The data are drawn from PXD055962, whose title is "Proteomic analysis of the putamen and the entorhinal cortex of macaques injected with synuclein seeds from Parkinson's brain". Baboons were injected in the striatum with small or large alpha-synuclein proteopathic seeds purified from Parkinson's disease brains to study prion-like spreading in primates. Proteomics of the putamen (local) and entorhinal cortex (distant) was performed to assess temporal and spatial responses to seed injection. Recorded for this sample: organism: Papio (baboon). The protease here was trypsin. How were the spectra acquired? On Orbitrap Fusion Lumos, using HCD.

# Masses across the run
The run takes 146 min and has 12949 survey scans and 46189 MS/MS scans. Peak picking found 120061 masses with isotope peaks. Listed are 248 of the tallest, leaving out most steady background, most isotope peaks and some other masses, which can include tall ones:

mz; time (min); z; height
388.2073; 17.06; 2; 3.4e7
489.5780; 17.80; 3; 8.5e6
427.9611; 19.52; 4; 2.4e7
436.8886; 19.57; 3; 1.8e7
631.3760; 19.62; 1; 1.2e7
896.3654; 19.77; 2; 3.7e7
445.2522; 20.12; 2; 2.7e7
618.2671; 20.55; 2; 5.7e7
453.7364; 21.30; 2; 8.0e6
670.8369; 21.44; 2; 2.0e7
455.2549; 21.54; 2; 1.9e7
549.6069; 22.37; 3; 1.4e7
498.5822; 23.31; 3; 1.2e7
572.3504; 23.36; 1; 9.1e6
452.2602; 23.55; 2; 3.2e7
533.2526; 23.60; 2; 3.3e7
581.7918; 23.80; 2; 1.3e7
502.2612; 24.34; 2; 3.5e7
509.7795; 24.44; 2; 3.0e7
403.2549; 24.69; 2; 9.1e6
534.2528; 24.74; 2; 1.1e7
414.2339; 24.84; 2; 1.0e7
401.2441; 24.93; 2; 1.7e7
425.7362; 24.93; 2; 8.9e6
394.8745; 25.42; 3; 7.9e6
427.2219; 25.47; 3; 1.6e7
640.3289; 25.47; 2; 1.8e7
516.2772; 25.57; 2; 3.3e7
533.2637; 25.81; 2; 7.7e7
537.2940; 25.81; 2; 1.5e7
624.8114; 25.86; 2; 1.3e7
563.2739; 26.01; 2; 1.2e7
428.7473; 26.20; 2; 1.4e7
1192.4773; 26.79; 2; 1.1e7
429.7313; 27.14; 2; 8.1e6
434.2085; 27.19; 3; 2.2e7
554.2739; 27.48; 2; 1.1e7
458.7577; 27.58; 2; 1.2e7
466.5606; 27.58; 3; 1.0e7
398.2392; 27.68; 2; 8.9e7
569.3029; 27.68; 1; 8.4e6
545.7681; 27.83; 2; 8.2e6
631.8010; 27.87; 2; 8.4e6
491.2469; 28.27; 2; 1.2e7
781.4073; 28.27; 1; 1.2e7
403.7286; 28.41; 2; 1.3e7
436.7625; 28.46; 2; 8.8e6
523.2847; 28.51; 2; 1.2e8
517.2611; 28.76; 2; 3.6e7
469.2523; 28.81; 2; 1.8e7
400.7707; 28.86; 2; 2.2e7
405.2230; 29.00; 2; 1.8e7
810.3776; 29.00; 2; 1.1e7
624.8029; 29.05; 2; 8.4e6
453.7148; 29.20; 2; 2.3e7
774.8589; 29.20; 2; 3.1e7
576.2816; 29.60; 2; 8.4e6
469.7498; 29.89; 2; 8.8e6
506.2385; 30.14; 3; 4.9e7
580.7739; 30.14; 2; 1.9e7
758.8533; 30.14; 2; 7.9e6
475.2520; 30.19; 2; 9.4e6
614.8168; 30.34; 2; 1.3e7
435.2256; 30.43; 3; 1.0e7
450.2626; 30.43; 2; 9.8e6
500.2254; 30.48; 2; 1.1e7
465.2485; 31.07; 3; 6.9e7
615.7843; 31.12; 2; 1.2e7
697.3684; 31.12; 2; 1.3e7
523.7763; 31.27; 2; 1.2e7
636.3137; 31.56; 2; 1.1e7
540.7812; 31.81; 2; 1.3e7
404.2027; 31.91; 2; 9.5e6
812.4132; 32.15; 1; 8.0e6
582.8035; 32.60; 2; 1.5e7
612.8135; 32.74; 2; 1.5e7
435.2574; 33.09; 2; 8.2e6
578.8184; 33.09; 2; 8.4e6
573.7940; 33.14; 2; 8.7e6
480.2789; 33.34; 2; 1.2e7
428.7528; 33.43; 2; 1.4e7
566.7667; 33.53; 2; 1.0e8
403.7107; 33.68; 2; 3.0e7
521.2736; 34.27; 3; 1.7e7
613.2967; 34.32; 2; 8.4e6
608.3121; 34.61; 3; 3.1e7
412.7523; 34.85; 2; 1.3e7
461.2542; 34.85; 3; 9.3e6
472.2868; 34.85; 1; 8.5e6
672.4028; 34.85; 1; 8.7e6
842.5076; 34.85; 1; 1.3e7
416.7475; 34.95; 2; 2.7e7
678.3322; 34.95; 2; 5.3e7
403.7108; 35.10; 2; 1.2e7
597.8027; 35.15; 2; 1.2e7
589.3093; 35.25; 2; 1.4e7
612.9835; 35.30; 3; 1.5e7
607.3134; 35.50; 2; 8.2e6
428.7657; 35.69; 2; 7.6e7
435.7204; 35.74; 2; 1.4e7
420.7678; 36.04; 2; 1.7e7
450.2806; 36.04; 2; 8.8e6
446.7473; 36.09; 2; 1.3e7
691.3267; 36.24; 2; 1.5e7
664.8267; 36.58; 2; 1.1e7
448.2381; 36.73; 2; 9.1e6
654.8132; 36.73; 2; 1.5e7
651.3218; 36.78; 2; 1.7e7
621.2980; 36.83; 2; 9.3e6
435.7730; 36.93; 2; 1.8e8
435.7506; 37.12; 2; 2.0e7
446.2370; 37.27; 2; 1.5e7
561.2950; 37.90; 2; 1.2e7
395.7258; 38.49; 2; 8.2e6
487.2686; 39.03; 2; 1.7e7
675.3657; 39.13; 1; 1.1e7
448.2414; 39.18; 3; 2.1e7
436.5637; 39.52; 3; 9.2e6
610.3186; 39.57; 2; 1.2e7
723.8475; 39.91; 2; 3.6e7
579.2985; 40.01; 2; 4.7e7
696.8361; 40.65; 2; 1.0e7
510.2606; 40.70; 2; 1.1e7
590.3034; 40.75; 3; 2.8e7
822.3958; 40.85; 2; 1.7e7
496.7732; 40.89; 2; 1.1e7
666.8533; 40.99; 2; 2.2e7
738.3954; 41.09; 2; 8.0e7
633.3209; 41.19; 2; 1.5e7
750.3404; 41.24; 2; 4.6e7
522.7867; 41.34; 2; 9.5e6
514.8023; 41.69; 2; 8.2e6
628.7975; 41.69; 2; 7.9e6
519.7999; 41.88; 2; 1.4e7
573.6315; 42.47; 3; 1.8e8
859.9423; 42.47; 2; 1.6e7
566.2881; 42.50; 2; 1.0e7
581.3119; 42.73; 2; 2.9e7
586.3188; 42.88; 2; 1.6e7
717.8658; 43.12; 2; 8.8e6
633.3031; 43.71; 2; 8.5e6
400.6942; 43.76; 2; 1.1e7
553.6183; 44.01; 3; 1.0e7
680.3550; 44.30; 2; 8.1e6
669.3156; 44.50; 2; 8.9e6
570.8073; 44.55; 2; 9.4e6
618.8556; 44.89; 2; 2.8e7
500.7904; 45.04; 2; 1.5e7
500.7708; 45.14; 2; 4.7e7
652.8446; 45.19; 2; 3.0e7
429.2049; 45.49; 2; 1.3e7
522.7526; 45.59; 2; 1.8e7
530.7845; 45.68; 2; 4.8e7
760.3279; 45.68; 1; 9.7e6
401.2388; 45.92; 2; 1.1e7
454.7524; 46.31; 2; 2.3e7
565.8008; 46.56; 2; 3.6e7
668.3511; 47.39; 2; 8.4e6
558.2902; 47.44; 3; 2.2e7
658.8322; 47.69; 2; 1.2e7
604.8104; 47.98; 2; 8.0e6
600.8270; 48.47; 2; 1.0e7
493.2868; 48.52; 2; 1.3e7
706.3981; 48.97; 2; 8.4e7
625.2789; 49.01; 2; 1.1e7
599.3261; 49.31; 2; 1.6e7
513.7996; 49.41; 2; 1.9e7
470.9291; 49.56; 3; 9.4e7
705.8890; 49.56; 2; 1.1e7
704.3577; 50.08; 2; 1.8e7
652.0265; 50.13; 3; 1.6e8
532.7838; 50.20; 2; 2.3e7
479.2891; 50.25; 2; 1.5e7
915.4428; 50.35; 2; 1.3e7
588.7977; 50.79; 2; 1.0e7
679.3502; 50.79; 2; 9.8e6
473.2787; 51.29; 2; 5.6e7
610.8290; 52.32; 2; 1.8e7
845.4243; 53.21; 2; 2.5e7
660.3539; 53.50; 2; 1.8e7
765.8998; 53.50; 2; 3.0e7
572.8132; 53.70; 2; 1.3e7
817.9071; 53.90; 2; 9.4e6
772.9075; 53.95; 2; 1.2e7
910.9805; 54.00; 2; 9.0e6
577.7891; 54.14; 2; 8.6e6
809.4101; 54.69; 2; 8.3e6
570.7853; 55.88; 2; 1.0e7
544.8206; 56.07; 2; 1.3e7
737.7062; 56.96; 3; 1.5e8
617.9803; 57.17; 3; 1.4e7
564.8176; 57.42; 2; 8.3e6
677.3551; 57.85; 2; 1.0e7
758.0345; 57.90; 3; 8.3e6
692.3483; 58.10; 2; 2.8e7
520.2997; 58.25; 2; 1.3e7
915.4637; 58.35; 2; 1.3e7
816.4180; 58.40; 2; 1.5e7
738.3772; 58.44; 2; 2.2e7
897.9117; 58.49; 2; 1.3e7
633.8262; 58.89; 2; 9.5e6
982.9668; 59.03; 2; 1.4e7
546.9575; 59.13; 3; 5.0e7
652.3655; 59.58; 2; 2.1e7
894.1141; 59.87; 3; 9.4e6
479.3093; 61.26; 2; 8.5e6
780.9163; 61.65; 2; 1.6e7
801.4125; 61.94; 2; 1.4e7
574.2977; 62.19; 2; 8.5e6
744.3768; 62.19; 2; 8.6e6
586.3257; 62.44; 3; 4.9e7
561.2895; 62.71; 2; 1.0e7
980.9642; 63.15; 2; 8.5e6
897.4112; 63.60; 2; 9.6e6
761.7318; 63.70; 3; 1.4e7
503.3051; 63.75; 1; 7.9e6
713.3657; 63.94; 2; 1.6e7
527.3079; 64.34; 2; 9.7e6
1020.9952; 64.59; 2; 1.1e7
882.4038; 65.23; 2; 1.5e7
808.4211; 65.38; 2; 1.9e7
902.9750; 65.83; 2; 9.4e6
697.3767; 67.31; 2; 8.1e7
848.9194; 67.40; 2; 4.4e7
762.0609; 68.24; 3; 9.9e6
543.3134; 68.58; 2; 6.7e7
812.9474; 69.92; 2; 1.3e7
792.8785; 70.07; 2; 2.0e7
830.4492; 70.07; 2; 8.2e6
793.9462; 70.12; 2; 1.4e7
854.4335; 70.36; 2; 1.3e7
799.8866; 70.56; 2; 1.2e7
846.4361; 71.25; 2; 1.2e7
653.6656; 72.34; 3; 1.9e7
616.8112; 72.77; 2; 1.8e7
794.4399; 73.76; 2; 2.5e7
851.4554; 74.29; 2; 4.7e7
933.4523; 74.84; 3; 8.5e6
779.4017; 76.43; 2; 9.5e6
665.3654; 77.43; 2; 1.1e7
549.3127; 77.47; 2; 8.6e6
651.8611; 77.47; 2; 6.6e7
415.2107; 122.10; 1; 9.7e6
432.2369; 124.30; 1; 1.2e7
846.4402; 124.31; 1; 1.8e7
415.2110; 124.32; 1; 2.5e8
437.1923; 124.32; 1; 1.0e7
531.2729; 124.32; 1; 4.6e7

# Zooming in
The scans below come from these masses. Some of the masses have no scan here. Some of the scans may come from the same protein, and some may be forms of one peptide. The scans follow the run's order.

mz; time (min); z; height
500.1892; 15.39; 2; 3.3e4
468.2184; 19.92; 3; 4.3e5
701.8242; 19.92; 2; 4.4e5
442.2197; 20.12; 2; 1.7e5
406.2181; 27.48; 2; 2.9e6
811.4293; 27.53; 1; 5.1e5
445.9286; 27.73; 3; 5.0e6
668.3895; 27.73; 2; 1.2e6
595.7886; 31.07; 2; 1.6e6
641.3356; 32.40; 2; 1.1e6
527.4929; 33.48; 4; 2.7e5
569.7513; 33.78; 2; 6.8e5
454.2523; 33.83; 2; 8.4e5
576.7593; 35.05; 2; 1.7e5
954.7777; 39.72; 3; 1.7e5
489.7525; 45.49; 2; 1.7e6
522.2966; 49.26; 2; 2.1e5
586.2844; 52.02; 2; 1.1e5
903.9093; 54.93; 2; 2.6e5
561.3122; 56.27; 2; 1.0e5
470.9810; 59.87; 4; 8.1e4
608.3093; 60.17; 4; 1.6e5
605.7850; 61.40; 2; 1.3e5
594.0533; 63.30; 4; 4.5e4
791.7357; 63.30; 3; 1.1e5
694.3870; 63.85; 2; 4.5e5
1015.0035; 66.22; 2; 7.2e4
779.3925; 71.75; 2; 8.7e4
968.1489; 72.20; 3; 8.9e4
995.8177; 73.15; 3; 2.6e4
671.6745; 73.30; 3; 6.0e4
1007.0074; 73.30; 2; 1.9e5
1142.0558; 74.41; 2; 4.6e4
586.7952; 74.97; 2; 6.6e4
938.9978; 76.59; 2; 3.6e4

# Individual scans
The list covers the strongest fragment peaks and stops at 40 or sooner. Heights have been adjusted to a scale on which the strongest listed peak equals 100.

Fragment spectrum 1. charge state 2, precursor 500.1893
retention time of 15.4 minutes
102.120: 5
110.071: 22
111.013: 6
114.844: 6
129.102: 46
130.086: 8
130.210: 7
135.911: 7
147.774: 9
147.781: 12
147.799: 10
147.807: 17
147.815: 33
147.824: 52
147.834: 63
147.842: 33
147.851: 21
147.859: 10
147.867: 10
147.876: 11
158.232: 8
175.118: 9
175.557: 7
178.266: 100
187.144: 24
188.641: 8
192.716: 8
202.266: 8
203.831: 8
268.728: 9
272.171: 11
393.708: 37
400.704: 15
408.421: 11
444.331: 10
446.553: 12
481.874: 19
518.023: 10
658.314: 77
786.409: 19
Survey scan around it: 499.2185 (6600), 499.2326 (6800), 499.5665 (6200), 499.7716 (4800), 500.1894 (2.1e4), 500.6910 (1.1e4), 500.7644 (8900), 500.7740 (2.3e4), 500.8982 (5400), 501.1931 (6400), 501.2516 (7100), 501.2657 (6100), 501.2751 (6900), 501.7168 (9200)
Ranking: not identified

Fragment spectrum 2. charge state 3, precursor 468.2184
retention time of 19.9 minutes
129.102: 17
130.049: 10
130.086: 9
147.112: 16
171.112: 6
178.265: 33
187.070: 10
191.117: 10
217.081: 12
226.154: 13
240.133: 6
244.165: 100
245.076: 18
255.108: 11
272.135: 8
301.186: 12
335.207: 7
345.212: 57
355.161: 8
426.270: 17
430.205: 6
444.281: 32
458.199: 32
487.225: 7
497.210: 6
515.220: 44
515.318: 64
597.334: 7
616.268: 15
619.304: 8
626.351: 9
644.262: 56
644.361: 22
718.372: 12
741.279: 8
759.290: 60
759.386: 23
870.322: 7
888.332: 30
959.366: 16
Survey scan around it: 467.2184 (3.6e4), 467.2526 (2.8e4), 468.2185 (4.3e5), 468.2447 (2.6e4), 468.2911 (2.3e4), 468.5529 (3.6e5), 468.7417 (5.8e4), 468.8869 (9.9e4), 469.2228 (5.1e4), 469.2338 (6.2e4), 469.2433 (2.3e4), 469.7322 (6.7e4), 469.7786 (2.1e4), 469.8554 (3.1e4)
Ranking:
  DRGEGEDEAVTPK, probability 99%
From: Reticulon (RTN1, A0A096NVF6, Papio anubis)
What each peak is:
y1-H2O	129.102
y1-NH3	130.086
y1	147.112
internal AV	171.112
internal GE	187.070
internal ED-CO	217.081
y2-H2O	226.154
y2	244.165
internal ED	245.076
b2-NH3	255.108
b2	272.135
y3	345.212
y4-H2O	426.270
a4	430.205
y4	444.281
b4	458.199
a5	487.225
b5-H2O	497.210
b5	515.220
y5	515.318
a6	616.268
y6-H2O	626.351
b6	644.262
y6	644.361
b7-H2O	741.279
b7	759.290
y7	759.386
b8-H2O	870.322
b8	888.332
b9	959.366

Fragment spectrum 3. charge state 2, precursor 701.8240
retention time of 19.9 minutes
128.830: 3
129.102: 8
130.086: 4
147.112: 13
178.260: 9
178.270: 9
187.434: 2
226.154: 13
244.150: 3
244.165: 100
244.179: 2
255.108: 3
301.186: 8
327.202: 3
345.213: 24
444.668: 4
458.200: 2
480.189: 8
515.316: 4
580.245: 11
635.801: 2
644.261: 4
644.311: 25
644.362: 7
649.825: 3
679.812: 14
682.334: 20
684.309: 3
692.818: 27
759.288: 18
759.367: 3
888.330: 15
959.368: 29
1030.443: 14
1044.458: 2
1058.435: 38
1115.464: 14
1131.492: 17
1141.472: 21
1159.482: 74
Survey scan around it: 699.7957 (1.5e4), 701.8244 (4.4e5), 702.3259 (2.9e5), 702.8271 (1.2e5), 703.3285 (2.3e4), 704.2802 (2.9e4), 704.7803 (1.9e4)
The same neutral mass as scan 2, at another charge and at about the same time. The peaks in common include that scan's b7, b8, b9, y1, y2, y3, y5 and y6.
Ranking:
  DRGEGEDEAVTPK, probability 99%
From: Reticulon (RTN1, A0A096NVF6, Papio anubis)
What each peak is:
y1-H2O	129.102
y1-NH3	130.086
y1	147.112
y2-H2O	226.154
y2	244.165
b2-NH3	255.108
y3-H2O	327.202
y3	345.213
b8 2+	444.668
b4	458.200
b9 2+	480.189
y5	515.316
b11 2+	580.245
y12-NH3 2+	635.801
b6	644.261
y12 2+	644.311
y6	644.362
parent-H2O 2+	692.818
b7	759.288
b8	888.330
b9	959.368
a10	1030.443
b10	1058.435
a11	1131.492
b11-H2O	1141.472
b11	1159.482

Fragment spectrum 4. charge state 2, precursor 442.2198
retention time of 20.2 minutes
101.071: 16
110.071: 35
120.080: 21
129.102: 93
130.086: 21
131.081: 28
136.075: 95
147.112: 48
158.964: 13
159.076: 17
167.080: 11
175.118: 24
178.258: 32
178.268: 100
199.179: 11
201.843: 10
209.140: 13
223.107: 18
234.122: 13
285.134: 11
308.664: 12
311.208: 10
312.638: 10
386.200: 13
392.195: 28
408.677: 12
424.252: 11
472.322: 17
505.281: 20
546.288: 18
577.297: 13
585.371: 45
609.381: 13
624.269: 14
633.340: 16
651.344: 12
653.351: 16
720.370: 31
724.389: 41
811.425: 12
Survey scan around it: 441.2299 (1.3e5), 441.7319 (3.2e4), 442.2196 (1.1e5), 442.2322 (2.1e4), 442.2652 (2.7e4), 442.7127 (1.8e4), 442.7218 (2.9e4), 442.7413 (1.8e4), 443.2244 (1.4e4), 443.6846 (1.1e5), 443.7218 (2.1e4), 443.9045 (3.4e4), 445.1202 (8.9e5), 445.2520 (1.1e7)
Ranking:
  YSQQMVK, probability 50%
  YSQIC(+71.04)AK, probability 35%
The fragments do not clearly separate these candidates.
From: Transformation/transcription domain associated protein (TRRAP, A0A2I3N9K6, Papio anubis), if the peptide is right
What each peak is (top candidate):
Q immonium	101.071
y1-H2O	129.102
y1-NH3	130.086
Y immonium	136.075
y1	147.112
a2	223.107
y5-NH3 2+	308.664
y4	505.281
y5	633.340
y6	720.370

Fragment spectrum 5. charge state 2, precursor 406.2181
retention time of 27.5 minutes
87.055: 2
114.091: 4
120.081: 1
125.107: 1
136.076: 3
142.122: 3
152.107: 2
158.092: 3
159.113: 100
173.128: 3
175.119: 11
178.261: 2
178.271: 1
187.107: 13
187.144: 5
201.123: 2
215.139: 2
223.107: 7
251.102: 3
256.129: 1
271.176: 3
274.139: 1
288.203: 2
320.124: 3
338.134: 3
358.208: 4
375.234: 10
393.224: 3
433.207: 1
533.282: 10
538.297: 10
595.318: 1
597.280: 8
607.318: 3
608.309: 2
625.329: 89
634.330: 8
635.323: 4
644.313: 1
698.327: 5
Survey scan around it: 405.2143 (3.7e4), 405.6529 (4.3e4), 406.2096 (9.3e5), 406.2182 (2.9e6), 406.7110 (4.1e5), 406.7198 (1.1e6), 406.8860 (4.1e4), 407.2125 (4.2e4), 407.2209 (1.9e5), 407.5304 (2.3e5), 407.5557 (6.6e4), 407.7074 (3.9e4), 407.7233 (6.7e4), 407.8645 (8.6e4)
Ranking:
  SVSYSIR, probability 99%
From: Ig-like domain-containing protein (A0A8I5N554, Papio anubis)
What each peak is:
Y immonium	136.076
y1-NH3	158.092
a2	159.113
internal SI-CO	173.128
y1	175.119
b2	187.107
internal SI	201.123
internal SY-CO	223.107
internal SY	251.102
b3-H2O	256.129
y2-NH3	271.176
b3	274.139
y2	288.203
internal SYS-H2O	320.124
internal SYS	338.134
y3-NH3	358.208
y3	375.234
y4	538.297
y5-H2O	607.318
y5	625.329

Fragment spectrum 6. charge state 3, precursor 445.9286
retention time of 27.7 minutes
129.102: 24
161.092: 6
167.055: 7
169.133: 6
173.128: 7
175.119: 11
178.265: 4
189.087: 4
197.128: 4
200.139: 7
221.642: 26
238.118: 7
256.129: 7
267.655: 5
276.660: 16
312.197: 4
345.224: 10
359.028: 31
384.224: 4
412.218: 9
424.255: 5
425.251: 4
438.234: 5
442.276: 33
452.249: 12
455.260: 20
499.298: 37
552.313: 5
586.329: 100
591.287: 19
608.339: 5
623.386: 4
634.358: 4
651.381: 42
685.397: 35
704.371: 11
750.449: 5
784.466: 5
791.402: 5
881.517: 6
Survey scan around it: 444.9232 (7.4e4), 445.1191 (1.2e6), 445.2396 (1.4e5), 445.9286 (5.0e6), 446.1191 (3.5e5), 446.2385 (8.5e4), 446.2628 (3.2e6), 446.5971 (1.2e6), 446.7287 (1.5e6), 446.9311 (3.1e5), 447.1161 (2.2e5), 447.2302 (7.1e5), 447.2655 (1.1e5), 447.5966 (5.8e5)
Ranking:
  AKPSAPVVSGPAVR, probability 99%
From: Ig-like domain-containing protein (A0A8I5N554, Papio anubis)
What each peak is:
internal PV-CO	169.133
y1	175.119
internal PV	197.128
b2	200.139
y4 2+	221.642
internal PSA-H2O	238.118
internal PSA	256.129
b6-H2O 2+	267.655
b6 2+	276.660
y3	345.224
b4	384.224
y4-NH3	425.251
b5-NH3	438.234
y4	442.276
internal PSAPV	452.249
b5	455.260
y5	499.298
b6	552.313
y6	586.329
a7	623.386
b7-NH3	634.358
b7	651.381
y7	685.397
b8	750.449
y8	784.466
y9	881.517

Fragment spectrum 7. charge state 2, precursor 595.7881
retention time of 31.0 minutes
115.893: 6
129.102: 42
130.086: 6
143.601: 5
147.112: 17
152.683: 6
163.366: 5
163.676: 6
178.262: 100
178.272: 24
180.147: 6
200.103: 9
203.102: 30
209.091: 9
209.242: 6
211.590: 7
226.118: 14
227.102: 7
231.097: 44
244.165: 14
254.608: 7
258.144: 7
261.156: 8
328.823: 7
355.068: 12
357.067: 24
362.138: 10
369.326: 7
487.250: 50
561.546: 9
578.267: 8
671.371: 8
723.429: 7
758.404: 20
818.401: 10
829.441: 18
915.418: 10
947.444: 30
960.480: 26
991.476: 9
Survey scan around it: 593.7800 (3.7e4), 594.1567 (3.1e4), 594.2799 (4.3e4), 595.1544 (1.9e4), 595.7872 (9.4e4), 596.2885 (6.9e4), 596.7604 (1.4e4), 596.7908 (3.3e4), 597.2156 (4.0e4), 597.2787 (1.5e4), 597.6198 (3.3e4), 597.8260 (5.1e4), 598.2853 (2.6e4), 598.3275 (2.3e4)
Ranking:
  TEMASALPENK, probability 99%
From: Ig-like domain-containing protein (A0A8I5N554, Papio anubis)
What each peak is:
y1-H2O	129.102
y1-NH3	130.086
y1	147.112
a2	203.102
b2	231.097
y2	261.156
b3	362.138
y4	487.250
y6	671.371
y7	758.404
y8	829.441
y9	960.480

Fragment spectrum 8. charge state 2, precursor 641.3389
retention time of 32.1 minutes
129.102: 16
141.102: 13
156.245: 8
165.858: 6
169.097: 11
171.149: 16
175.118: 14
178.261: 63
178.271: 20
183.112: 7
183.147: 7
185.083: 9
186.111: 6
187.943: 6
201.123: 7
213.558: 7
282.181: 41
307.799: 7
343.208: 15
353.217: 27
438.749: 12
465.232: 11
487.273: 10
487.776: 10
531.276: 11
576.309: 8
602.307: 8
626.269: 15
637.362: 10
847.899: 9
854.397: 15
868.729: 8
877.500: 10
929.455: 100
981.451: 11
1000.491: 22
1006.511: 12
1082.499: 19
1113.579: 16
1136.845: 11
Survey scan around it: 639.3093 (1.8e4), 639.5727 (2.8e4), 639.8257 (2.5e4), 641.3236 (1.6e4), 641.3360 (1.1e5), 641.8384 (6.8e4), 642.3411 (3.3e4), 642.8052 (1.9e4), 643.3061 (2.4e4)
Ranking:
  APLAPTEAPDTAK, probability 90%
From: Unc-13 homolog A (UNC13A, A0A2I3MSK2, Papio anubis)
What each peak is:
y1-H2O	129.102
a2	141.102
b2	169.097
y2-NH3	201.123
b3	282.181
b4	353.217
y9 2+	465.232
y5	531.276
y9	929.455
y10	1000.491
y11	1113.579

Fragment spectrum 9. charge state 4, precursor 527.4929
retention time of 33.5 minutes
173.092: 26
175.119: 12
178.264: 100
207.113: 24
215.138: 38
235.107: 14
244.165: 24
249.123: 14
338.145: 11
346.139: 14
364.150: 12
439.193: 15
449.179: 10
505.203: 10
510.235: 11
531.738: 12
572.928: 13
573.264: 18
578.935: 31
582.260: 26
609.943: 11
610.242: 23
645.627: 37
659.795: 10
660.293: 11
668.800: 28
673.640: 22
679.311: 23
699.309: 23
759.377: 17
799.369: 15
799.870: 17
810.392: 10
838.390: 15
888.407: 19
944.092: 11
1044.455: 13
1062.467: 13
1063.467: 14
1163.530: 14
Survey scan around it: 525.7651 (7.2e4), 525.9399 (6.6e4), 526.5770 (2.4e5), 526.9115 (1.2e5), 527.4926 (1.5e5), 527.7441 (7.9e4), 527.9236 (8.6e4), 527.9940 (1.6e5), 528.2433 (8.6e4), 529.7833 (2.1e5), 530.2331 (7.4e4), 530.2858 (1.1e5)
Ranking:
  ATAEHTVSFTC(+71.04)ESHGFSPK, probability 75%
From: a variant or close relative of Ig-like domain-containing protein (A0A8I5N554, Papio anubis), if the peptide is right
What each peak is:
b2	173.092
internal SF-CO	207.113
internal SF	235.107
y2	244.165
internal FT	249.123
internal AEH	338.145
internal TAEH	439.193
b5	510.235
y9 2+	531.738
y15 3+	578.935
y10 2+	582.260
y17 3+	645.627
y18 3+	679.311
y12 2+	699.309
y7	759.377
y14 2+	799.369
y14 2+ isotope	799.870
y9-H2O	1044.455
y9	1062.467
y9 isotope	1063.467

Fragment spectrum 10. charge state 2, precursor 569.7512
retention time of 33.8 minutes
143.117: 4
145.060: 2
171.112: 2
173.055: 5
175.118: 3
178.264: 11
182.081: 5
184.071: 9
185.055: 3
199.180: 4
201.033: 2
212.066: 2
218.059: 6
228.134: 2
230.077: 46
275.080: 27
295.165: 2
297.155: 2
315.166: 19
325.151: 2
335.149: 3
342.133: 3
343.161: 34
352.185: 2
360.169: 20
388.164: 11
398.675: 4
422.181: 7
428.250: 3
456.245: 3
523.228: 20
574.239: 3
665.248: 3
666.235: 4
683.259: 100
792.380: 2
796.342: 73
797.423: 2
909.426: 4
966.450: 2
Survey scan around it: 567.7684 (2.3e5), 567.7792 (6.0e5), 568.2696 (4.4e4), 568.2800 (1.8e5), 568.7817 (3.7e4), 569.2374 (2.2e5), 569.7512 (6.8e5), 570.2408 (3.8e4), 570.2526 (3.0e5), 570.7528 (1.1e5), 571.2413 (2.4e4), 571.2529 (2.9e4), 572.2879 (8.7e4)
Ranking:
  DGGLIC(+57.02)TSC(+57.02)R, probability 99%
From: Coronin (CORO1A, A0A096NHR2, Papio anubis)
What each peak is:
internal GL-CO	143.117
a2	145.060
internal GL	171.112
b2	173.055
y1	175.118
b3-H2O	212.066
internal GGL	228.134
b3	230.077
a4	315.166
b4-H2O	325.151
y2	335.149
y5 2+	342.133
b4	343.161
y6 2+	398.675
y3	422.181
a5	428.250
b5	456.245
y4	523.228
y5-H2O	665.248
y5-NH3	666.235
y5	683.259
y6	796.342
y7	909.426
y8	966.450

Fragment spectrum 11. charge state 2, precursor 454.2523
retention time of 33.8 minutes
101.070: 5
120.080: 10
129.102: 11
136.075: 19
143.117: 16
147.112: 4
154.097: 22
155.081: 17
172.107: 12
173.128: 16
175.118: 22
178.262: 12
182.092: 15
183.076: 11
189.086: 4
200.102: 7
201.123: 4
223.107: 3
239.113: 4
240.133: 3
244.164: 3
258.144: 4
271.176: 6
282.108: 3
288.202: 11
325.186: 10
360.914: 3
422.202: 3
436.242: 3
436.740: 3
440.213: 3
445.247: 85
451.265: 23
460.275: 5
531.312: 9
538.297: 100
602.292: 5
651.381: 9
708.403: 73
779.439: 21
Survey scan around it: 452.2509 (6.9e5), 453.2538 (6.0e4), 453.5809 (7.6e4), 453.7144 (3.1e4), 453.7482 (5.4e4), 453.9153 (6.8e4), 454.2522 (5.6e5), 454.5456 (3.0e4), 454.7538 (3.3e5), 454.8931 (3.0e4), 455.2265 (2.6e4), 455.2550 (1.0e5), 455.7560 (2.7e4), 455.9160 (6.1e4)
Ranking:
  QAGLSYIR, probability 99%
From: ATP synthase F1 subunit epsilon (ATP5F1E, A0A8I5N159, Papio anubis)
What each peak is:
a1	101.070
Y immonium	136.075
a2	172.107
internal LS-CO	173.128
y1	175.118
b2-H2O	182.092
b2-NH3	183.076
b2	200.102
internal LS	201.123
b3-H2O	239.113
internal GLS-H2O	240.133
internal GLS	258.144
y2-NH3	271.176
y2	288.202
b5-NH3	440.213
parent-H2O 2+	445.247
y3	451.265
y4	538.297
b6-H2O	602.292
y5	651.381
y6	708.403
y7	779.439

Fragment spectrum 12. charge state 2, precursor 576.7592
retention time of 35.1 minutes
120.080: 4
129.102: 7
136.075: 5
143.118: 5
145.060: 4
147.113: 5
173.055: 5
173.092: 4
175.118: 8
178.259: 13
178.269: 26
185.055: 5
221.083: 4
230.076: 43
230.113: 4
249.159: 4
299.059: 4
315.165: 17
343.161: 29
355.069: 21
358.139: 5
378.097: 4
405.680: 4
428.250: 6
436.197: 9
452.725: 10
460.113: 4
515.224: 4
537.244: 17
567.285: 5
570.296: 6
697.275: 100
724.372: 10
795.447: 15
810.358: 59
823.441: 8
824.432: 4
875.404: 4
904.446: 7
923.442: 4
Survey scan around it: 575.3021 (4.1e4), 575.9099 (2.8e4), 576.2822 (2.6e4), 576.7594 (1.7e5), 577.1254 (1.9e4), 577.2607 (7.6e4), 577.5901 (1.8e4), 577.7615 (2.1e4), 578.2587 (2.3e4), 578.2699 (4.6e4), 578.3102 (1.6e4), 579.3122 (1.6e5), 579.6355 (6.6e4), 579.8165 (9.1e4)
Relative to scan 10, this peptide measures about 14.02 Da heavier. Recurring here: that scan's b2, b3, b4 and y1. Shifted by that mass, divided by the ion's charge: scan 10's y3 to 436.197, y4 to 537.244, y5 to 697.275, y6 to 810.358, y6 2+ to 405.680.
Ranking:
  DGGLIC(+57.02)TSC(+71.04)R, probability 75%
From: Coronin (CORO1A, A0A096NHR2, Papio anubis), if the peptide is right
What each peak is:
a2	145.060
b2	173.055
y1	175.118
b3	230.076
a4	315.165
b4	343.161
y6 2+	405.680
y3	436.197
y4	537.244
y5	697.275
y6	810.358
y7	923.442

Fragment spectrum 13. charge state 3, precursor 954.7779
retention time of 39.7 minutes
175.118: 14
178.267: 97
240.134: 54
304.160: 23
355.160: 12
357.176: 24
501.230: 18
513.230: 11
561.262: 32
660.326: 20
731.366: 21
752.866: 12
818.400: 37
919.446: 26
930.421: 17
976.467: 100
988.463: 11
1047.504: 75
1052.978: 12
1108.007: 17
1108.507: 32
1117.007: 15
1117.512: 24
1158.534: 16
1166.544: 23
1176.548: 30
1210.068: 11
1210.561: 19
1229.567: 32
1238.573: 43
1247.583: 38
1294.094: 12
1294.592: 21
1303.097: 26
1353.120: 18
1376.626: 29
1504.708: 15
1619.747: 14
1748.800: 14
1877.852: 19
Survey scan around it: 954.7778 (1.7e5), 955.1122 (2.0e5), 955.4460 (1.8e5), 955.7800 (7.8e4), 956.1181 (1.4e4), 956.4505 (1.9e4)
Ranking:
  GTVEGSVQEVQEDKEAEAGTSAVQEER, probability 99%
From: PHD finger protein 24 (PHF24, A0A096P197, Papio anubis)
What each peak is:
y1	175.118
b3-H2O	240.134
y2	304.160
internal VQE	357.176
internal QEDK	501.230
b6-H2O	513.230
y4	561.262
y5	660.326
y6	731.366
y14 2+	752.866
y7	818.400
y8	919.446
y17-NH3 2+	930.421
y9	976.467
y18 2+	988.463
y10	1047.504
y19 2+	1052.978
y20-H2O 2+	1108.007
y20-NH3 2+	1108.507
y20 2+	1117.007
y20 2+ isotope	1117.512
y11-H2O	1158.534
y21 2+	1166.544
y11	1176.548
y22 2+	1210.068
y22 2+ isotope	1210.561
y12-H2O	1229.567
y23 2+	1238.573
y12	1247.583
y24-H2O 2+	1294.094
y24-NH3 2+	1294.592
y24 2+	1303.097
y13	1376.626
y14	1504.708
y15	1619.747
y16	1748.800

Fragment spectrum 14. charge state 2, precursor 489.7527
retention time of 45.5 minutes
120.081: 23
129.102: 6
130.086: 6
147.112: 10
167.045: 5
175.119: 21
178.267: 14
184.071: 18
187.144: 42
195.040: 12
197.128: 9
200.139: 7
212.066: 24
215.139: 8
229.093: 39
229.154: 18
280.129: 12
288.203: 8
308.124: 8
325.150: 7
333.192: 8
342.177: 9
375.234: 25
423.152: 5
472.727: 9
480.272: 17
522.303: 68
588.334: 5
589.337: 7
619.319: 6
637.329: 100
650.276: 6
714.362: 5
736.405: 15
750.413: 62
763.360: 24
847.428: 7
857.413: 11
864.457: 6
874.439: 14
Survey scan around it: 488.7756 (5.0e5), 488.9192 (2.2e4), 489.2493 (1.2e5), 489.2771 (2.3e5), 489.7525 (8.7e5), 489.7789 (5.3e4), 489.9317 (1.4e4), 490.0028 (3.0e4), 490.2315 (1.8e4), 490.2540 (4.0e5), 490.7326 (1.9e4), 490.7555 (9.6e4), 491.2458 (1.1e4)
Ranking:
  NNLDFSIR, probability 99%
From: a variant or close relative of Ig-like domain-containing protein (A0A8I5N554, Papio anubis)
What each peak is:
F immonium	120.081
y1	175.119
b2-NH3	212.066
b2	229.093
y2	288.203
b3-NH3	325.150
b3	342.177
y3	375.234
y4	522.303
y5-H2O	619.319
y5	637.329
y6	750.413
y7-NH3	847.428
y7	864.457

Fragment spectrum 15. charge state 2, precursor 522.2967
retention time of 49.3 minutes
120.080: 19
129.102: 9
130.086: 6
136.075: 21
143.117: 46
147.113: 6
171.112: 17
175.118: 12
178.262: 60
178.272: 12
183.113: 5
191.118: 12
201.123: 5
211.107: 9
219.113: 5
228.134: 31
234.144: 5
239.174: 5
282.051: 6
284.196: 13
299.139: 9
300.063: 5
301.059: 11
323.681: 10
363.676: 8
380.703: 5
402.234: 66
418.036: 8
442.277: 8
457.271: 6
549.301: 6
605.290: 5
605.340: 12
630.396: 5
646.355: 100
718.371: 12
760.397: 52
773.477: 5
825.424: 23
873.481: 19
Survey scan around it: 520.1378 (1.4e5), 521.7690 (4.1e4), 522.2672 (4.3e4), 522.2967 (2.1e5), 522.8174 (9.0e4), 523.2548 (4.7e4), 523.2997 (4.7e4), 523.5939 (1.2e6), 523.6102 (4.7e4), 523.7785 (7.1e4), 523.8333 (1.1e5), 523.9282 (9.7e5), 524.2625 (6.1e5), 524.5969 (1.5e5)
Ranking:
  GIINPFPASK, probability 99%
From: Kinesin-like protein KIF21A (KIF21A, A0A2I3N9H1, Papio anubis)
What each peak is:
F immonium	120.080
y1-H2O	129.102
y1-NH3	130.086
a2	143.117
y1	147.113
b2	171.112
internal IN	228.134
y2	234.144
b3	284.196
y6 2+	323.681
y7 2+	380.703
y4	402.234
y5	549.301
y6	646.355
y7	760.397
y8	873.481

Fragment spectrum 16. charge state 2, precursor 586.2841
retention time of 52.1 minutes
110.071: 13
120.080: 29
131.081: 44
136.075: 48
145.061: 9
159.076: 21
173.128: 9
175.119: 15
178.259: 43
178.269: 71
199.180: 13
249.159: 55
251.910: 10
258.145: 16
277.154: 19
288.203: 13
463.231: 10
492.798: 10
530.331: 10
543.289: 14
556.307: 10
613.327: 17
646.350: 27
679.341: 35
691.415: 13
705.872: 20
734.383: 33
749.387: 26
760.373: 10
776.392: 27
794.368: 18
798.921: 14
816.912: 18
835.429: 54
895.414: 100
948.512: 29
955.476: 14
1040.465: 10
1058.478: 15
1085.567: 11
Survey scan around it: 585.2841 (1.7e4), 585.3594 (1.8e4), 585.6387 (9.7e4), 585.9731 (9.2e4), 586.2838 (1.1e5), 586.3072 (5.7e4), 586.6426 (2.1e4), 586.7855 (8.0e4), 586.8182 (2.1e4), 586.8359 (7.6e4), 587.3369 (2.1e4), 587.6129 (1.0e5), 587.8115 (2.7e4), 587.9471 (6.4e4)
Ranking:
  LYTDFDEIR, probability 99%
From: Dynamin-1-like protein (DNM1L, A0A096NYR0, Papio anubis)
What each peak is:
F immonium	120.080
Y immonium	136.075
y1	175.119
a2	249.159
b2	277.154
y2	288.203
y5	679.341
y6	794.368
y7	895.414
y8-H2O	1040.465
y8	1058.478

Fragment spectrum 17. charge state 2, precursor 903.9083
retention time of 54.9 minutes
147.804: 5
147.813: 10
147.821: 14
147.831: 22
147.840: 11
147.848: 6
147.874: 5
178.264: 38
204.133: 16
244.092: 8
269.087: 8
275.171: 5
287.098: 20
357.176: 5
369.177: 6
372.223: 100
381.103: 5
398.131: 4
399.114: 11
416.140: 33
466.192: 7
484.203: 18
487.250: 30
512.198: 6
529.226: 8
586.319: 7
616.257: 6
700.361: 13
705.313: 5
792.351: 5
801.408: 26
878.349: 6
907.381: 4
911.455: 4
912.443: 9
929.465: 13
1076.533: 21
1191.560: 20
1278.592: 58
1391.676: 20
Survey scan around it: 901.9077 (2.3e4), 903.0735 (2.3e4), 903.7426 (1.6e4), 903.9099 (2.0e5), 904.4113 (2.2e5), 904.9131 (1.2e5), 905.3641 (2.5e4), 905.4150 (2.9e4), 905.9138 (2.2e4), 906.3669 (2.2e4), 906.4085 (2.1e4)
Ranking:
  N(+0.98)GNELSDFQTNVDPAGK, probability 85%
  NGN(+0.98)ELSDFQTNVDPAGK, probability 15%
Too few site-determining ions to place the modification firmly.
From: Ig-like domain-containing protein (A0A8I5N554, Papio anubis)
What each peak is (top candidate):
y2	204.133
internal NE	244.092
b3-H2O	269.087
y3	275.171
b3	287.098
internal NEL	357.176
y4	372.223
b4-H2O	398.131
b4-NH3	399.114
b4	416.140
y5	487.250
b5-NH3	512.198
b5	529.226
y6	586.319
b6	616.257
y7	700.361
y8	801.408
b8	878.349
y9-H2O	911.455
y9-NH3	912.443
y9	929.465
y10	1076.533
y11	1191.560
y12	1278.592
y13	1391.676

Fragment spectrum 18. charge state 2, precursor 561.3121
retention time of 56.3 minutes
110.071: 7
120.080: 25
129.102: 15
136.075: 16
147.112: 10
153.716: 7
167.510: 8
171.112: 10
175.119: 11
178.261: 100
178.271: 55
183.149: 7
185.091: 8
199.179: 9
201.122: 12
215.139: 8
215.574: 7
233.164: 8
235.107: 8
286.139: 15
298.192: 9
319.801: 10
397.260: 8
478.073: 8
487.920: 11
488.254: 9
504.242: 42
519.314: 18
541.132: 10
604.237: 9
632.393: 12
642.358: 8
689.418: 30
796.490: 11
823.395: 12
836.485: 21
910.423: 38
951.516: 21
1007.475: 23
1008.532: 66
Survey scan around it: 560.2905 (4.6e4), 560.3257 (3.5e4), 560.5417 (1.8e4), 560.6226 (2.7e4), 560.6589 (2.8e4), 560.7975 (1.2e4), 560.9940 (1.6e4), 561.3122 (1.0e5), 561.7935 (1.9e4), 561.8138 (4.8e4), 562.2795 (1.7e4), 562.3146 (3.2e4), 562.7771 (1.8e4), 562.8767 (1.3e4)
Ranking:
  IGDFGLATSLK, probability 99%
From: Interferon-induced, double-stranded RNA-activated protein kinase (EIF2AK2, A0A096NH56, Papio anubis)
What each peak is:
F immonium	120.080
y1-H2O	129.102
y1	147.112
b2	171.112
b3	286.139
y5	519.314
y6	632.393
y7	689.418
y8	836.485
y9	951.516
y10	1008.532

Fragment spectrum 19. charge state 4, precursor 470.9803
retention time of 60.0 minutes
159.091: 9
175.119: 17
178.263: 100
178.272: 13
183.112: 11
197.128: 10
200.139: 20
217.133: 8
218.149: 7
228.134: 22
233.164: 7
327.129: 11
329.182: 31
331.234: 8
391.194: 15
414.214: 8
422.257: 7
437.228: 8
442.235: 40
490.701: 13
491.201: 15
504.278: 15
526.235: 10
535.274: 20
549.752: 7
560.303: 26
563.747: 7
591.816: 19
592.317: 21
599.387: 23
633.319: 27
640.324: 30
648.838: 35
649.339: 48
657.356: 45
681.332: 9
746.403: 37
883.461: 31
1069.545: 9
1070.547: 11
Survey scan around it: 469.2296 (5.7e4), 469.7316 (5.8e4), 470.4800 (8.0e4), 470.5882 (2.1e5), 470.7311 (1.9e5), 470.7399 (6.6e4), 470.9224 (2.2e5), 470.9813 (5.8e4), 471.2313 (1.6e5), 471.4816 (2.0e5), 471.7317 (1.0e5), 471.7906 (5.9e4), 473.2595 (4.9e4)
Ranking: no confident match
Part of the spectrum fits: INLWHLEITDR (3+), giving y1 175.119, b2 228.134, y3 391.194, y4 504.278, y5 633.319, y6 746.403, y7 883.461, y8 1069.545

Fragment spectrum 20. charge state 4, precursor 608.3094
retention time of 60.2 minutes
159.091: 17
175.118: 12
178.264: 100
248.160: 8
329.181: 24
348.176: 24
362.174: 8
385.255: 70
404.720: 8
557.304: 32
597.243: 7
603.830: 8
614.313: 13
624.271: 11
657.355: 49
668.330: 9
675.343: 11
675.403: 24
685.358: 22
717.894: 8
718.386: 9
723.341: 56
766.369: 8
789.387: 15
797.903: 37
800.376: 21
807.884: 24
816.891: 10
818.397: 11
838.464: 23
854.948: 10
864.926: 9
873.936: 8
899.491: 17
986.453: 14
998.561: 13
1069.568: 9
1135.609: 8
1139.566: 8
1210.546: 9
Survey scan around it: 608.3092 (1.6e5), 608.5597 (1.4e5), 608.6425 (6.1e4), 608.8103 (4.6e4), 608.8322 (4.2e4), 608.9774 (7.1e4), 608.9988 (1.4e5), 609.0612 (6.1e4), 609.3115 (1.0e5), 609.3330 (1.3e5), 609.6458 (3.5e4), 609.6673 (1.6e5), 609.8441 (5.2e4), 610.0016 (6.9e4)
Ranking:
  DVH(+57.02)SQVIC(+57.02)EVAHVTLQGDPLR, probability 60%
  D(+57.02)VHSQVIC(+57.02)EVAHVTLQGDPLR, probability 5%
  (+57.02)-DVHSQVIC(+57.02)EVAHVTLQGDPLR, probability 5%
Too few site-determining ions to place the modification firmly.
From: Ig-like domain-containing protein (A0A8I5N554, Papio anubis), if the peptide is right
What each peak is (top candidate):
y1	175.118
b6 2+	362.174
y3	385.255
y5	557.304
y11 2+	603.830
b5	624.271
y6-NH3	668.330
y6	685.358
y13 2+	717.894
b6	723.341
b13 2+	766.369
y14-NH3 2+	789.387
y14 2+	797.903
b14-H2O 2+	807.884
b14 2+	816.891
b15-NH3 2+	864.926
y8	899.491
y9	998.561
y10	1135.609

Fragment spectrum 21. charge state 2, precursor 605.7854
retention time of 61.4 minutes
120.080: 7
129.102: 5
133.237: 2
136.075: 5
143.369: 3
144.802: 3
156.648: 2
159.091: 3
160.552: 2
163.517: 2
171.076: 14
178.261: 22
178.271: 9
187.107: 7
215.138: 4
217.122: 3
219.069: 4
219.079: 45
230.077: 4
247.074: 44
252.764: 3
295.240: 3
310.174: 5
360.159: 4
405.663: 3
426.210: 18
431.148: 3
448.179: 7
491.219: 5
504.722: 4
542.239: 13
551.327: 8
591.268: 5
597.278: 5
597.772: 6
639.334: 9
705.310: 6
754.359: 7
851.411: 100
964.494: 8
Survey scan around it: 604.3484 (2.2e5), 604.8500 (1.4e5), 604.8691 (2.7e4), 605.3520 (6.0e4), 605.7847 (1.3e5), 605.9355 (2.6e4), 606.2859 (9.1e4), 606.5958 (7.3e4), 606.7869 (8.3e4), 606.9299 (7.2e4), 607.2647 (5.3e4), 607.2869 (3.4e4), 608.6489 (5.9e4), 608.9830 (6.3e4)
Ranking:
  DMIPDLSEYK, probability 99%
From: Dynamin-like GTPase OPA1, mitochondrial (OPA1, A0A096N7T0, Papio anubis)
What each peak is:
y1-H2O	129.102
Y immonium	136.075
a2	219.079
b2	247.074
y2	310.174
b3	360.159
y7 2+	426.210
parent-NH3 2+	597.278
y5	639.334
internal PDLSEY	705.310
y6	754.359
y7	851.411
y8	964.494

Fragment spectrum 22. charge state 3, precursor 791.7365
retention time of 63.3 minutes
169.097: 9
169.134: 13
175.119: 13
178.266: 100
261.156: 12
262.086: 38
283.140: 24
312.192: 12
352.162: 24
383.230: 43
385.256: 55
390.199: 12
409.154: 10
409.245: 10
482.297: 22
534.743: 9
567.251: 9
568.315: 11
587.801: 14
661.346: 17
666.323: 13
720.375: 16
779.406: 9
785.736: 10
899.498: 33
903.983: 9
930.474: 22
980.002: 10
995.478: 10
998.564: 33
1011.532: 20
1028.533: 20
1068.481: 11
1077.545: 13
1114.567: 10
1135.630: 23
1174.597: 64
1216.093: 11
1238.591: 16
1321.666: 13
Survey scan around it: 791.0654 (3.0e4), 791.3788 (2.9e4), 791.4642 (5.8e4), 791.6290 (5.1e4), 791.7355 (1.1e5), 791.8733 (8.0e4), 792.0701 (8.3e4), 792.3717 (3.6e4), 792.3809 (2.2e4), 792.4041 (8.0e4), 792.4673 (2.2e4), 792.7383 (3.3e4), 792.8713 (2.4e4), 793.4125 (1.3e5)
Ranking:
  DVHSQVIC(+57.02)EVAHVTLQGDPLR, probability 99%
From: Ig-like domain-containing protein (A0A8I5N554, Papio anubis)
What each peak is:
y1	175.119
b3	352.162
y3	385.256
b9 2+	534.743
b5	567.251
y10 2+	568.315
b6	666.323
y19 3+	720.375
b7	779.406
parent-H2O 3+	785.736
y8	899.498
y16 2+	903.983
y9	998.564
y18 2+	1011.532
b9	1068.481
y10	1135.630
b11	1238.591

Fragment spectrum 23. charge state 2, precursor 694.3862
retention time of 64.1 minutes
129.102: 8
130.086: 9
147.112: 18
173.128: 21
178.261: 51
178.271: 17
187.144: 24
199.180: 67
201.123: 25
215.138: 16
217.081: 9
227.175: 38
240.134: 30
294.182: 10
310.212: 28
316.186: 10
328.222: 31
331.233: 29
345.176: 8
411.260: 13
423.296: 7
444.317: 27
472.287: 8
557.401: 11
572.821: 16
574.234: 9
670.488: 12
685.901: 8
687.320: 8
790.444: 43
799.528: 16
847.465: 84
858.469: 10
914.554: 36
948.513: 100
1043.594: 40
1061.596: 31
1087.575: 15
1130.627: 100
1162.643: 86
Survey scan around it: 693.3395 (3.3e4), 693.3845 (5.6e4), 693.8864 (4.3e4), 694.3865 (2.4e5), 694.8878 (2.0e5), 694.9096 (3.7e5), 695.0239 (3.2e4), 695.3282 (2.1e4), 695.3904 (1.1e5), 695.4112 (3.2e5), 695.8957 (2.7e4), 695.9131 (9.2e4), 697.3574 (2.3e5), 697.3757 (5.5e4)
Ranking:
  GSISEDELIIAIK, probability 99%
From: Reticulon (RTN1, A0A096NVF6, Papio anubis)
What each peak is:
y1-H2O	129.102
y1-NH3	130.086
y1	147.112
b3-H2O	240.134
y3	331.233
b4	345.176
y4	444.317
y5	557.401
y6	670.488
y7	799.528
y8	914.554
y9	1043.594
y10	1130.627
Likely interfering peptide: IITLTGPTNAIFK (2+), giving b2 227.175, y2 294.182, b3 328.222, y7 790.444, y8 847.465, y9 948.513, y10 1061.596, y11 1162.643

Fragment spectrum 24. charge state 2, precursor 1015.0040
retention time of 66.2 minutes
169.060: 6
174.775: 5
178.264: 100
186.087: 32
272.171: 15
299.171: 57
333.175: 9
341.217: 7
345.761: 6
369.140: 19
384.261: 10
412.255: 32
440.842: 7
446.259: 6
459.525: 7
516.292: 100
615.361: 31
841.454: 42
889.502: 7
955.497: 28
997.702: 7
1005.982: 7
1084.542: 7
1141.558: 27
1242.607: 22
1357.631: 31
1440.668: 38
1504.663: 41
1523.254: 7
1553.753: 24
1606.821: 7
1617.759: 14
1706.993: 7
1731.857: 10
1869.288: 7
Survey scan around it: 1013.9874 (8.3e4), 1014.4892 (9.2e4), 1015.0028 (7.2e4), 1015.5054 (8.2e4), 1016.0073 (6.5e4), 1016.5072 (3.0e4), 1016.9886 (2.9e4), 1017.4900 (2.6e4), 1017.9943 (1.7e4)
Ranking:
  ANILIM(+15.99)DTGENPEVPFPR, probability 99%
From: V-type proton ATPase subunit a (ATP6V0A1, A0A096P5T1, Papio anubis)
What each peak is:
b2-NH3	169.060
b2	186.087
y2	272.171
b3	299.171
internal NIL	341.217
a4	384.261
b4	412.255
y4	516.292
y5	615.361
y7	841.454
y8	955.497
y9	1084.542
y10	1141.558
y11	1242.607
y12	1357.631
y13-CH4SO	1440.668
y13	1504.663
y14-CH4SO	1553.753
y14	1617.759

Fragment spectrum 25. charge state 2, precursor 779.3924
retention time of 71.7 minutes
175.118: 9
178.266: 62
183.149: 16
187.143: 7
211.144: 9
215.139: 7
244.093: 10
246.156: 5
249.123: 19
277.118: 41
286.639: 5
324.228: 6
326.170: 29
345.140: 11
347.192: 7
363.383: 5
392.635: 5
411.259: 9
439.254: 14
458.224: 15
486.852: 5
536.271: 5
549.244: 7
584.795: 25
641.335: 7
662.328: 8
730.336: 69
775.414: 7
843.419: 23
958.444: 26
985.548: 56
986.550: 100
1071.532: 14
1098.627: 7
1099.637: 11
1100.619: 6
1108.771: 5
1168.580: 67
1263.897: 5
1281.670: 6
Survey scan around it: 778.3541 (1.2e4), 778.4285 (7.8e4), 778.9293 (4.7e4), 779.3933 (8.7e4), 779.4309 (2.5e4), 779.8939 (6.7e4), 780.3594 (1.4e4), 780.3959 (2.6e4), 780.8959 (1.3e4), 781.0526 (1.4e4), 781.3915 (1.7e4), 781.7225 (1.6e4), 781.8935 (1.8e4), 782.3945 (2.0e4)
Ranking:
  FELPLDIPEEEAR, probability 99%
From: Unc-13 homolog A (UNC13A, A0A2I3MSK2, Papio anubis)
What each peak is:
y1	175.118
internal LP-CO	183.149
internal LP	211.144
y2	246.156
a2	249.123
b2	277.118
internal LPL	324.228
internal PLD	326.170
internal LPLD	439.254
y9 2+	536.271
y10 2+	584.795
y11 2+	641.335
y6	730.336
y7	843.419
y8	958.444
y9	1071.532
y10	1168.580
y11	1281.670
Likely interfering peptide: LTDQLPLIIVC(+57.02)DR (2+), giving b2 215.139, b4 458.224, y4 549.244, y5 662.328, y6 775.414, y8 985.548, y9 1098.627

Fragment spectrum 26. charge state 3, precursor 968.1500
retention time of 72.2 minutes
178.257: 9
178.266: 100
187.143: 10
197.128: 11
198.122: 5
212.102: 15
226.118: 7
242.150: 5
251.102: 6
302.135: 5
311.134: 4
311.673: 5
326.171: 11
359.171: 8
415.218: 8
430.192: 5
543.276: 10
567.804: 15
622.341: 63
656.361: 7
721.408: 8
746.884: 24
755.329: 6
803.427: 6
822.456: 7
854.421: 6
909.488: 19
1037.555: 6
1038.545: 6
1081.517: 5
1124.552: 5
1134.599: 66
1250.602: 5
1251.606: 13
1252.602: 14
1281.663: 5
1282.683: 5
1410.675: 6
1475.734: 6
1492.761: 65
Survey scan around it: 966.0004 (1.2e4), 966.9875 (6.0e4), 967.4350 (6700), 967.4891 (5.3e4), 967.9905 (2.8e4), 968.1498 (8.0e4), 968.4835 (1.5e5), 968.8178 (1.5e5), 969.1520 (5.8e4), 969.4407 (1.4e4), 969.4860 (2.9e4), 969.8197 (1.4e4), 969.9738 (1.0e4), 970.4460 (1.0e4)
Ranking:
  LTEAQIFDYSEIPNFPQSTVPGHVGR, probability 99%
From: Purine nucleoside phosphorylase (PNP, A0A096NNL8, Papio anubis)
What each peak is:
a2	187.143
b2-H2O	197.128
internal PQ-CO	198.122
internal PN	212.102
internal PQ	226.118
internal QI	242.150
internal YS	251.102
internal TEA	302.135
y6 2+	311.673
b3-H2O	326.171
internal PNF	359.171
b4	415.218
internal TEAQ	430.192
b5	543.276
y11 2+	567.804
y6	622.341
b6	656.361
y7	721.408
y14 2+	746.884
b7	803.427
y8	822.456
y9	909.488
y10	1037.555
b9	1081.517
y11	1134.599
y12	1281.663
b12	1410.675
y14-NH3	1475.734
y14	1492.761

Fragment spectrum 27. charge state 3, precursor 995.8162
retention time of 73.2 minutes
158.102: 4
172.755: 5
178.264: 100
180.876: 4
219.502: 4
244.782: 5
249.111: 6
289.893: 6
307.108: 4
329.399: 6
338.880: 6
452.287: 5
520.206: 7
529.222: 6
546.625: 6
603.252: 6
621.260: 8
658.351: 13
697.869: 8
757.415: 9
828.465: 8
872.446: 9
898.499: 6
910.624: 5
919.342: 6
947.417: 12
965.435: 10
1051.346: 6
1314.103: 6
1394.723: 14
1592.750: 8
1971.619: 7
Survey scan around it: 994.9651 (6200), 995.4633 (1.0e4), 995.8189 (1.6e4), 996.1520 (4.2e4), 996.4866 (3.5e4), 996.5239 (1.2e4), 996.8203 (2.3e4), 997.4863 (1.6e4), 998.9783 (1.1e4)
Ranking:
  EN(-17.03)GHVTISGSPEELGTPGPSLADVPGLESR, probability 35%
From: Reticulon (RTN1, A0A096NVF6, Papio anubis), if the peptide is right
What each peak is:
b5	520.206
b6-H2O	603.252
b6	621.260
y6	658.351
y14 2+	697.869
y7	757.415
y8	872.446
b10-H2O	947.417
b10	965.435
y14	1394.723

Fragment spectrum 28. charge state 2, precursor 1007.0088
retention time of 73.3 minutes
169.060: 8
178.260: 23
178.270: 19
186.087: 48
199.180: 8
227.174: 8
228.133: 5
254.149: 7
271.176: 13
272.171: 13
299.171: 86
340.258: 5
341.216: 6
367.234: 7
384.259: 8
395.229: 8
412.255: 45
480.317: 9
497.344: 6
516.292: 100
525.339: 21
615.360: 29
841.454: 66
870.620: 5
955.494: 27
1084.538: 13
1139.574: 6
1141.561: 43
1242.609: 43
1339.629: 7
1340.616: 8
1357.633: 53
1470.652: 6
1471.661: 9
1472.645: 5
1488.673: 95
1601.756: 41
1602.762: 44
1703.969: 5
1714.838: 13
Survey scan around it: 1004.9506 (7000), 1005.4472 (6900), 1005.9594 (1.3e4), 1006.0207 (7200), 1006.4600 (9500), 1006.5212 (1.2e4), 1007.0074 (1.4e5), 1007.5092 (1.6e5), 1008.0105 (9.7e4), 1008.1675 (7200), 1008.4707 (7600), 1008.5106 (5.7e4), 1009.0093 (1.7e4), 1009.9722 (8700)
Compared with scan 24, this peptide measures about 15.99 Da lighter. Shared peaks include scan 24's y4, y5, y7, y8, y9, y10, y11 and y12. Moved by the same mass: that scan's y13 to 1488.673, y14 to 1601.756.
Ranking:
  ANILIMDTGENPEVPFPR, probability 99%
From: V-type proton ATPase subunit a (ATP6V0A1, A0A096P5T1, Papio anubis)
What each peak is:
b2-NH3	169.060
b2	186.087
internal IL-CO	199.180
internal IL	227.174
internal NI	228.133
a3	271.176
y2	272.171
b3	299.171
internal ILI	340.258
internal NIL	341.216
a4	384.259
b4-NH3	395.229
b4	412.255
a5	497.344
y4	516.292
b5	525.339
y5	615.360
y7	841.454
y8	955.494
y9	1084.538
y10	1141.561
y11	1242.609
y12-H2O	1339.629
y12-NH3	1340.616
y12	1357.633
y13-H2O	1470.652
y13-NH3	1471.661
y13	1488.673
y14	1601.756
y14 isotope	1602.762
y15	1714.838

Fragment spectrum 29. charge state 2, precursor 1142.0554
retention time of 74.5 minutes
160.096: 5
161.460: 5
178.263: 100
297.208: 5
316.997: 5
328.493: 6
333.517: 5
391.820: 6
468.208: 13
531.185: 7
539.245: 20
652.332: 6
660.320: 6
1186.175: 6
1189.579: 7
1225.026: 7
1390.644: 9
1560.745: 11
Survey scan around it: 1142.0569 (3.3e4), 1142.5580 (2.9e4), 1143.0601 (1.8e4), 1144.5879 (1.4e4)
Ranking:
  (-17.03)-QVQEAIAGISNAAQATSPTDEAK, probability 90%
From: Catenin alpha-2 (CTNNA2, A0A2I3M703, Papio anubis)
What each peak is:
b4	468.208
b5	539.245
b6	652.332
y6	660.320
y12	1189.579
y14	1390.644
y16	1560.745

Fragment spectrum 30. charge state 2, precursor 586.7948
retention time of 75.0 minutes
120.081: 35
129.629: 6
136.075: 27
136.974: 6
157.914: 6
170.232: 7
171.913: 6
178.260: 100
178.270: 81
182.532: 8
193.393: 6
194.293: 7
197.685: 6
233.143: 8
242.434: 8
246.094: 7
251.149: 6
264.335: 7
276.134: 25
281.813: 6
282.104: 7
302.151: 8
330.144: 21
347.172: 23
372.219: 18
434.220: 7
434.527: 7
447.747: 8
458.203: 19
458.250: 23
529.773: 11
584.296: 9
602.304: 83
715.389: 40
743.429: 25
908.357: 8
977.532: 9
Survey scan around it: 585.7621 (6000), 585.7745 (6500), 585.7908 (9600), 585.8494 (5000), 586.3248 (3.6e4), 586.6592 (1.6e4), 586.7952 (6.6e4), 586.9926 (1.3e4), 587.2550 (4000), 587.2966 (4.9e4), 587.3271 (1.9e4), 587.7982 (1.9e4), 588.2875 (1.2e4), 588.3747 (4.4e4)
Ranking:
  (-17.03)-QAFQIGSPWR, probability 90%
From: aldehyde dehydrogenase (NAD(+)) (ALDH1A1, A0A096P1S4, Papio anubis)
What each peak is:
F immonium	120.081
a3	302.151
b3	330.144
internal AFQ	347.172
b4	458.203
y3	458.250
y5-H2O	584.296
y5	602.304
y6	715.389

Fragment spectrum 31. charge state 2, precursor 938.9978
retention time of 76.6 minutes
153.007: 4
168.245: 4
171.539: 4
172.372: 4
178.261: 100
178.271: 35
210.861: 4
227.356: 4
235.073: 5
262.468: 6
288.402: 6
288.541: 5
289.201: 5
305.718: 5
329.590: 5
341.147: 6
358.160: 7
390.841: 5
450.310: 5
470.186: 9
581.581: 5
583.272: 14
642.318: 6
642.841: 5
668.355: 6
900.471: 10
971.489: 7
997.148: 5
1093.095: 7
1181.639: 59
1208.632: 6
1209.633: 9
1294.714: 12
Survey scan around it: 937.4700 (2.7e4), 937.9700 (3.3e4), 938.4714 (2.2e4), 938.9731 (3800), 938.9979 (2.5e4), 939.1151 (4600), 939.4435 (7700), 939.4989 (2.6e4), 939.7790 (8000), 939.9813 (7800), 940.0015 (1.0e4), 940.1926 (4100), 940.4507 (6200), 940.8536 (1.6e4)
Ranking:
  PQDELLPLAGPGSQWLR, probability 90%
From: Reticulon (RTN1, A0A096NVF6, Papio anubis)
What each peak is:
b3	341.147
internal DEL	358.160
b4	470.186
b5	583.272
y8	900.471
y9	971.489
y11	1181.639
y12	1294.714

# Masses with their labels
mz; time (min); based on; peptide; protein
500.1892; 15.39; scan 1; unknown; -
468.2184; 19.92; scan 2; DRGEGEDEAVTPK; RTN1
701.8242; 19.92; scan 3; DRGEGEDEAVTPK; RTN1
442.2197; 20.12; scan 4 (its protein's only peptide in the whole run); YSQQMVK (only a guess); TRRAP, if the peptide is right (rests on one peptide)
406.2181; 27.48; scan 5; SVSYSIR; Ig-like domain-containing protein (A0A8I5N554)
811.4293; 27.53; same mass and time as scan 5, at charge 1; SVSYSIR; Ig-like domain-containing protein (A0A8I5N554)
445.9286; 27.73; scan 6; AKPSAPVVSGPAVR; Ig-like domain-containing protein (A0A8I5N554)
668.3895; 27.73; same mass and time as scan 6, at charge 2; AKPSAPVVSGPAVR; Ig-like domain-containing protein (A0A8I5N554)
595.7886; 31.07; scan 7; TEMASALPENK; Ig-like domain-containing protein (A0A8I5N554)
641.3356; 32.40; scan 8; APLAPTEAPDTAK; UNC13A
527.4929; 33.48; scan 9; ATAEHTVSFTC(+71.04)ESHGFSPK (uncertain); a variant or close relative of Ig-like domain-containing protein (A0A8I5N554), if the peptide is right
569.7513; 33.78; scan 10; DGGLIC(+57.02)TSC(+57.02)R; CORO1A
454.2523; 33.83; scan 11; QAGLSYIR; ATP5F1E
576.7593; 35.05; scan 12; DGGLIC(+57.02)TSC(+71.04)R (uncertain); CORO1A, if the peptide is right
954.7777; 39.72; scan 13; GTVEGSVQEVQEDKEAEAGTSAVQEER; PHF24
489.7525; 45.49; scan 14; NNLDFSIR; a variant or close relative of Ig-like domain-containing protein (A0A8I5N554)
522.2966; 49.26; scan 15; GIINPFPASK; KIF21A
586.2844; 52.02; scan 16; LYTDFDEIR; DNM1L
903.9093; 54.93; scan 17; N(+0.98)GNELSDFQTNVDPAGK (site uncertain); Ig-like domain-containing protein (A0A8I5N554)
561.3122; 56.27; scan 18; IGDFGLATSLK; EIF2AK2
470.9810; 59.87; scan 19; unknown; -
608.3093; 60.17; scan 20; DVH(+57.02)SQVIC(+57.02)EVAHVTLQGDPLR (uncertain); Ig-like domain-containing protein (A0A8I5N554), if the peptide is right
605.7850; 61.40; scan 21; DMIPDLSEYK; OPA1
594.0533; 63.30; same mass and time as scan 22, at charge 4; DVHSQVIC(+57.02)EVAHVTLQGDPLR; Ig-like domain-containing protein (A0A8I5N554)
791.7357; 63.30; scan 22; DVHSQVIC(+57.02)EVAHVTLQGDPLR; Ig-like domain-containing protein (A0A8I5N554)
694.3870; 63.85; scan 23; GSISEDELIIAIK; RTN1
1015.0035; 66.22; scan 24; ANILIM(+15.99)DTGENPEVPFPR; ATP6V0A1
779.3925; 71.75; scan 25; FELPLDIPEEEAR; UNC13A
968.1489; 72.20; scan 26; LTEAQIFDYSEIPNFPQSTVPGHVGR; PNP
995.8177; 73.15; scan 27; EN(-17.03)GHVTISGSPEELGTPGPSLADVPGLESR (only a guess); RTN1, if the peptide is right
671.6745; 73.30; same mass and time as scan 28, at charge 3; ANILIMDTGENPEVPFPR; ATP6V0A1
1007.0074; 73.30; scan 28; ANILIMDTGENPEVPFPR; ATP6V0A1
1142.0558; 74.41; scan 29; (-17.03)-QVQEAIAGISNAAQATSPTDEAK; CTNNA2
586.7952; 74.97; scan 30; (-17.03)-QAFQIGSPWR; ALDH1A1
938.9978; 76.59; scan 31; PQDELLPLAGPGSQWLR; RTN1

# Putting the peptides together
- Scans 2, 3, 23 and 31: 3 peptides of Reticulon (RTN1, A0A096NVF6, Papio anubis). These scans cover residues 7-36 and 349-361 of its 776 residues. Scan 27 may belong here too.
- Scans 5, 6, 7, 14, 17 and 22: 6 peptides of Ig-like domain-containing protein (A0A8I5N554, Papio anubis) or of its close relatives. Scans 9 and 20 may belong here too.
- Scans 8 and 25: 2 peptides of Unc-13 homolog A (UNC13A, A0A2I3MSK2, Papio anubis). These scans cover residues 127-139 and 387-399 of its 1721 residues.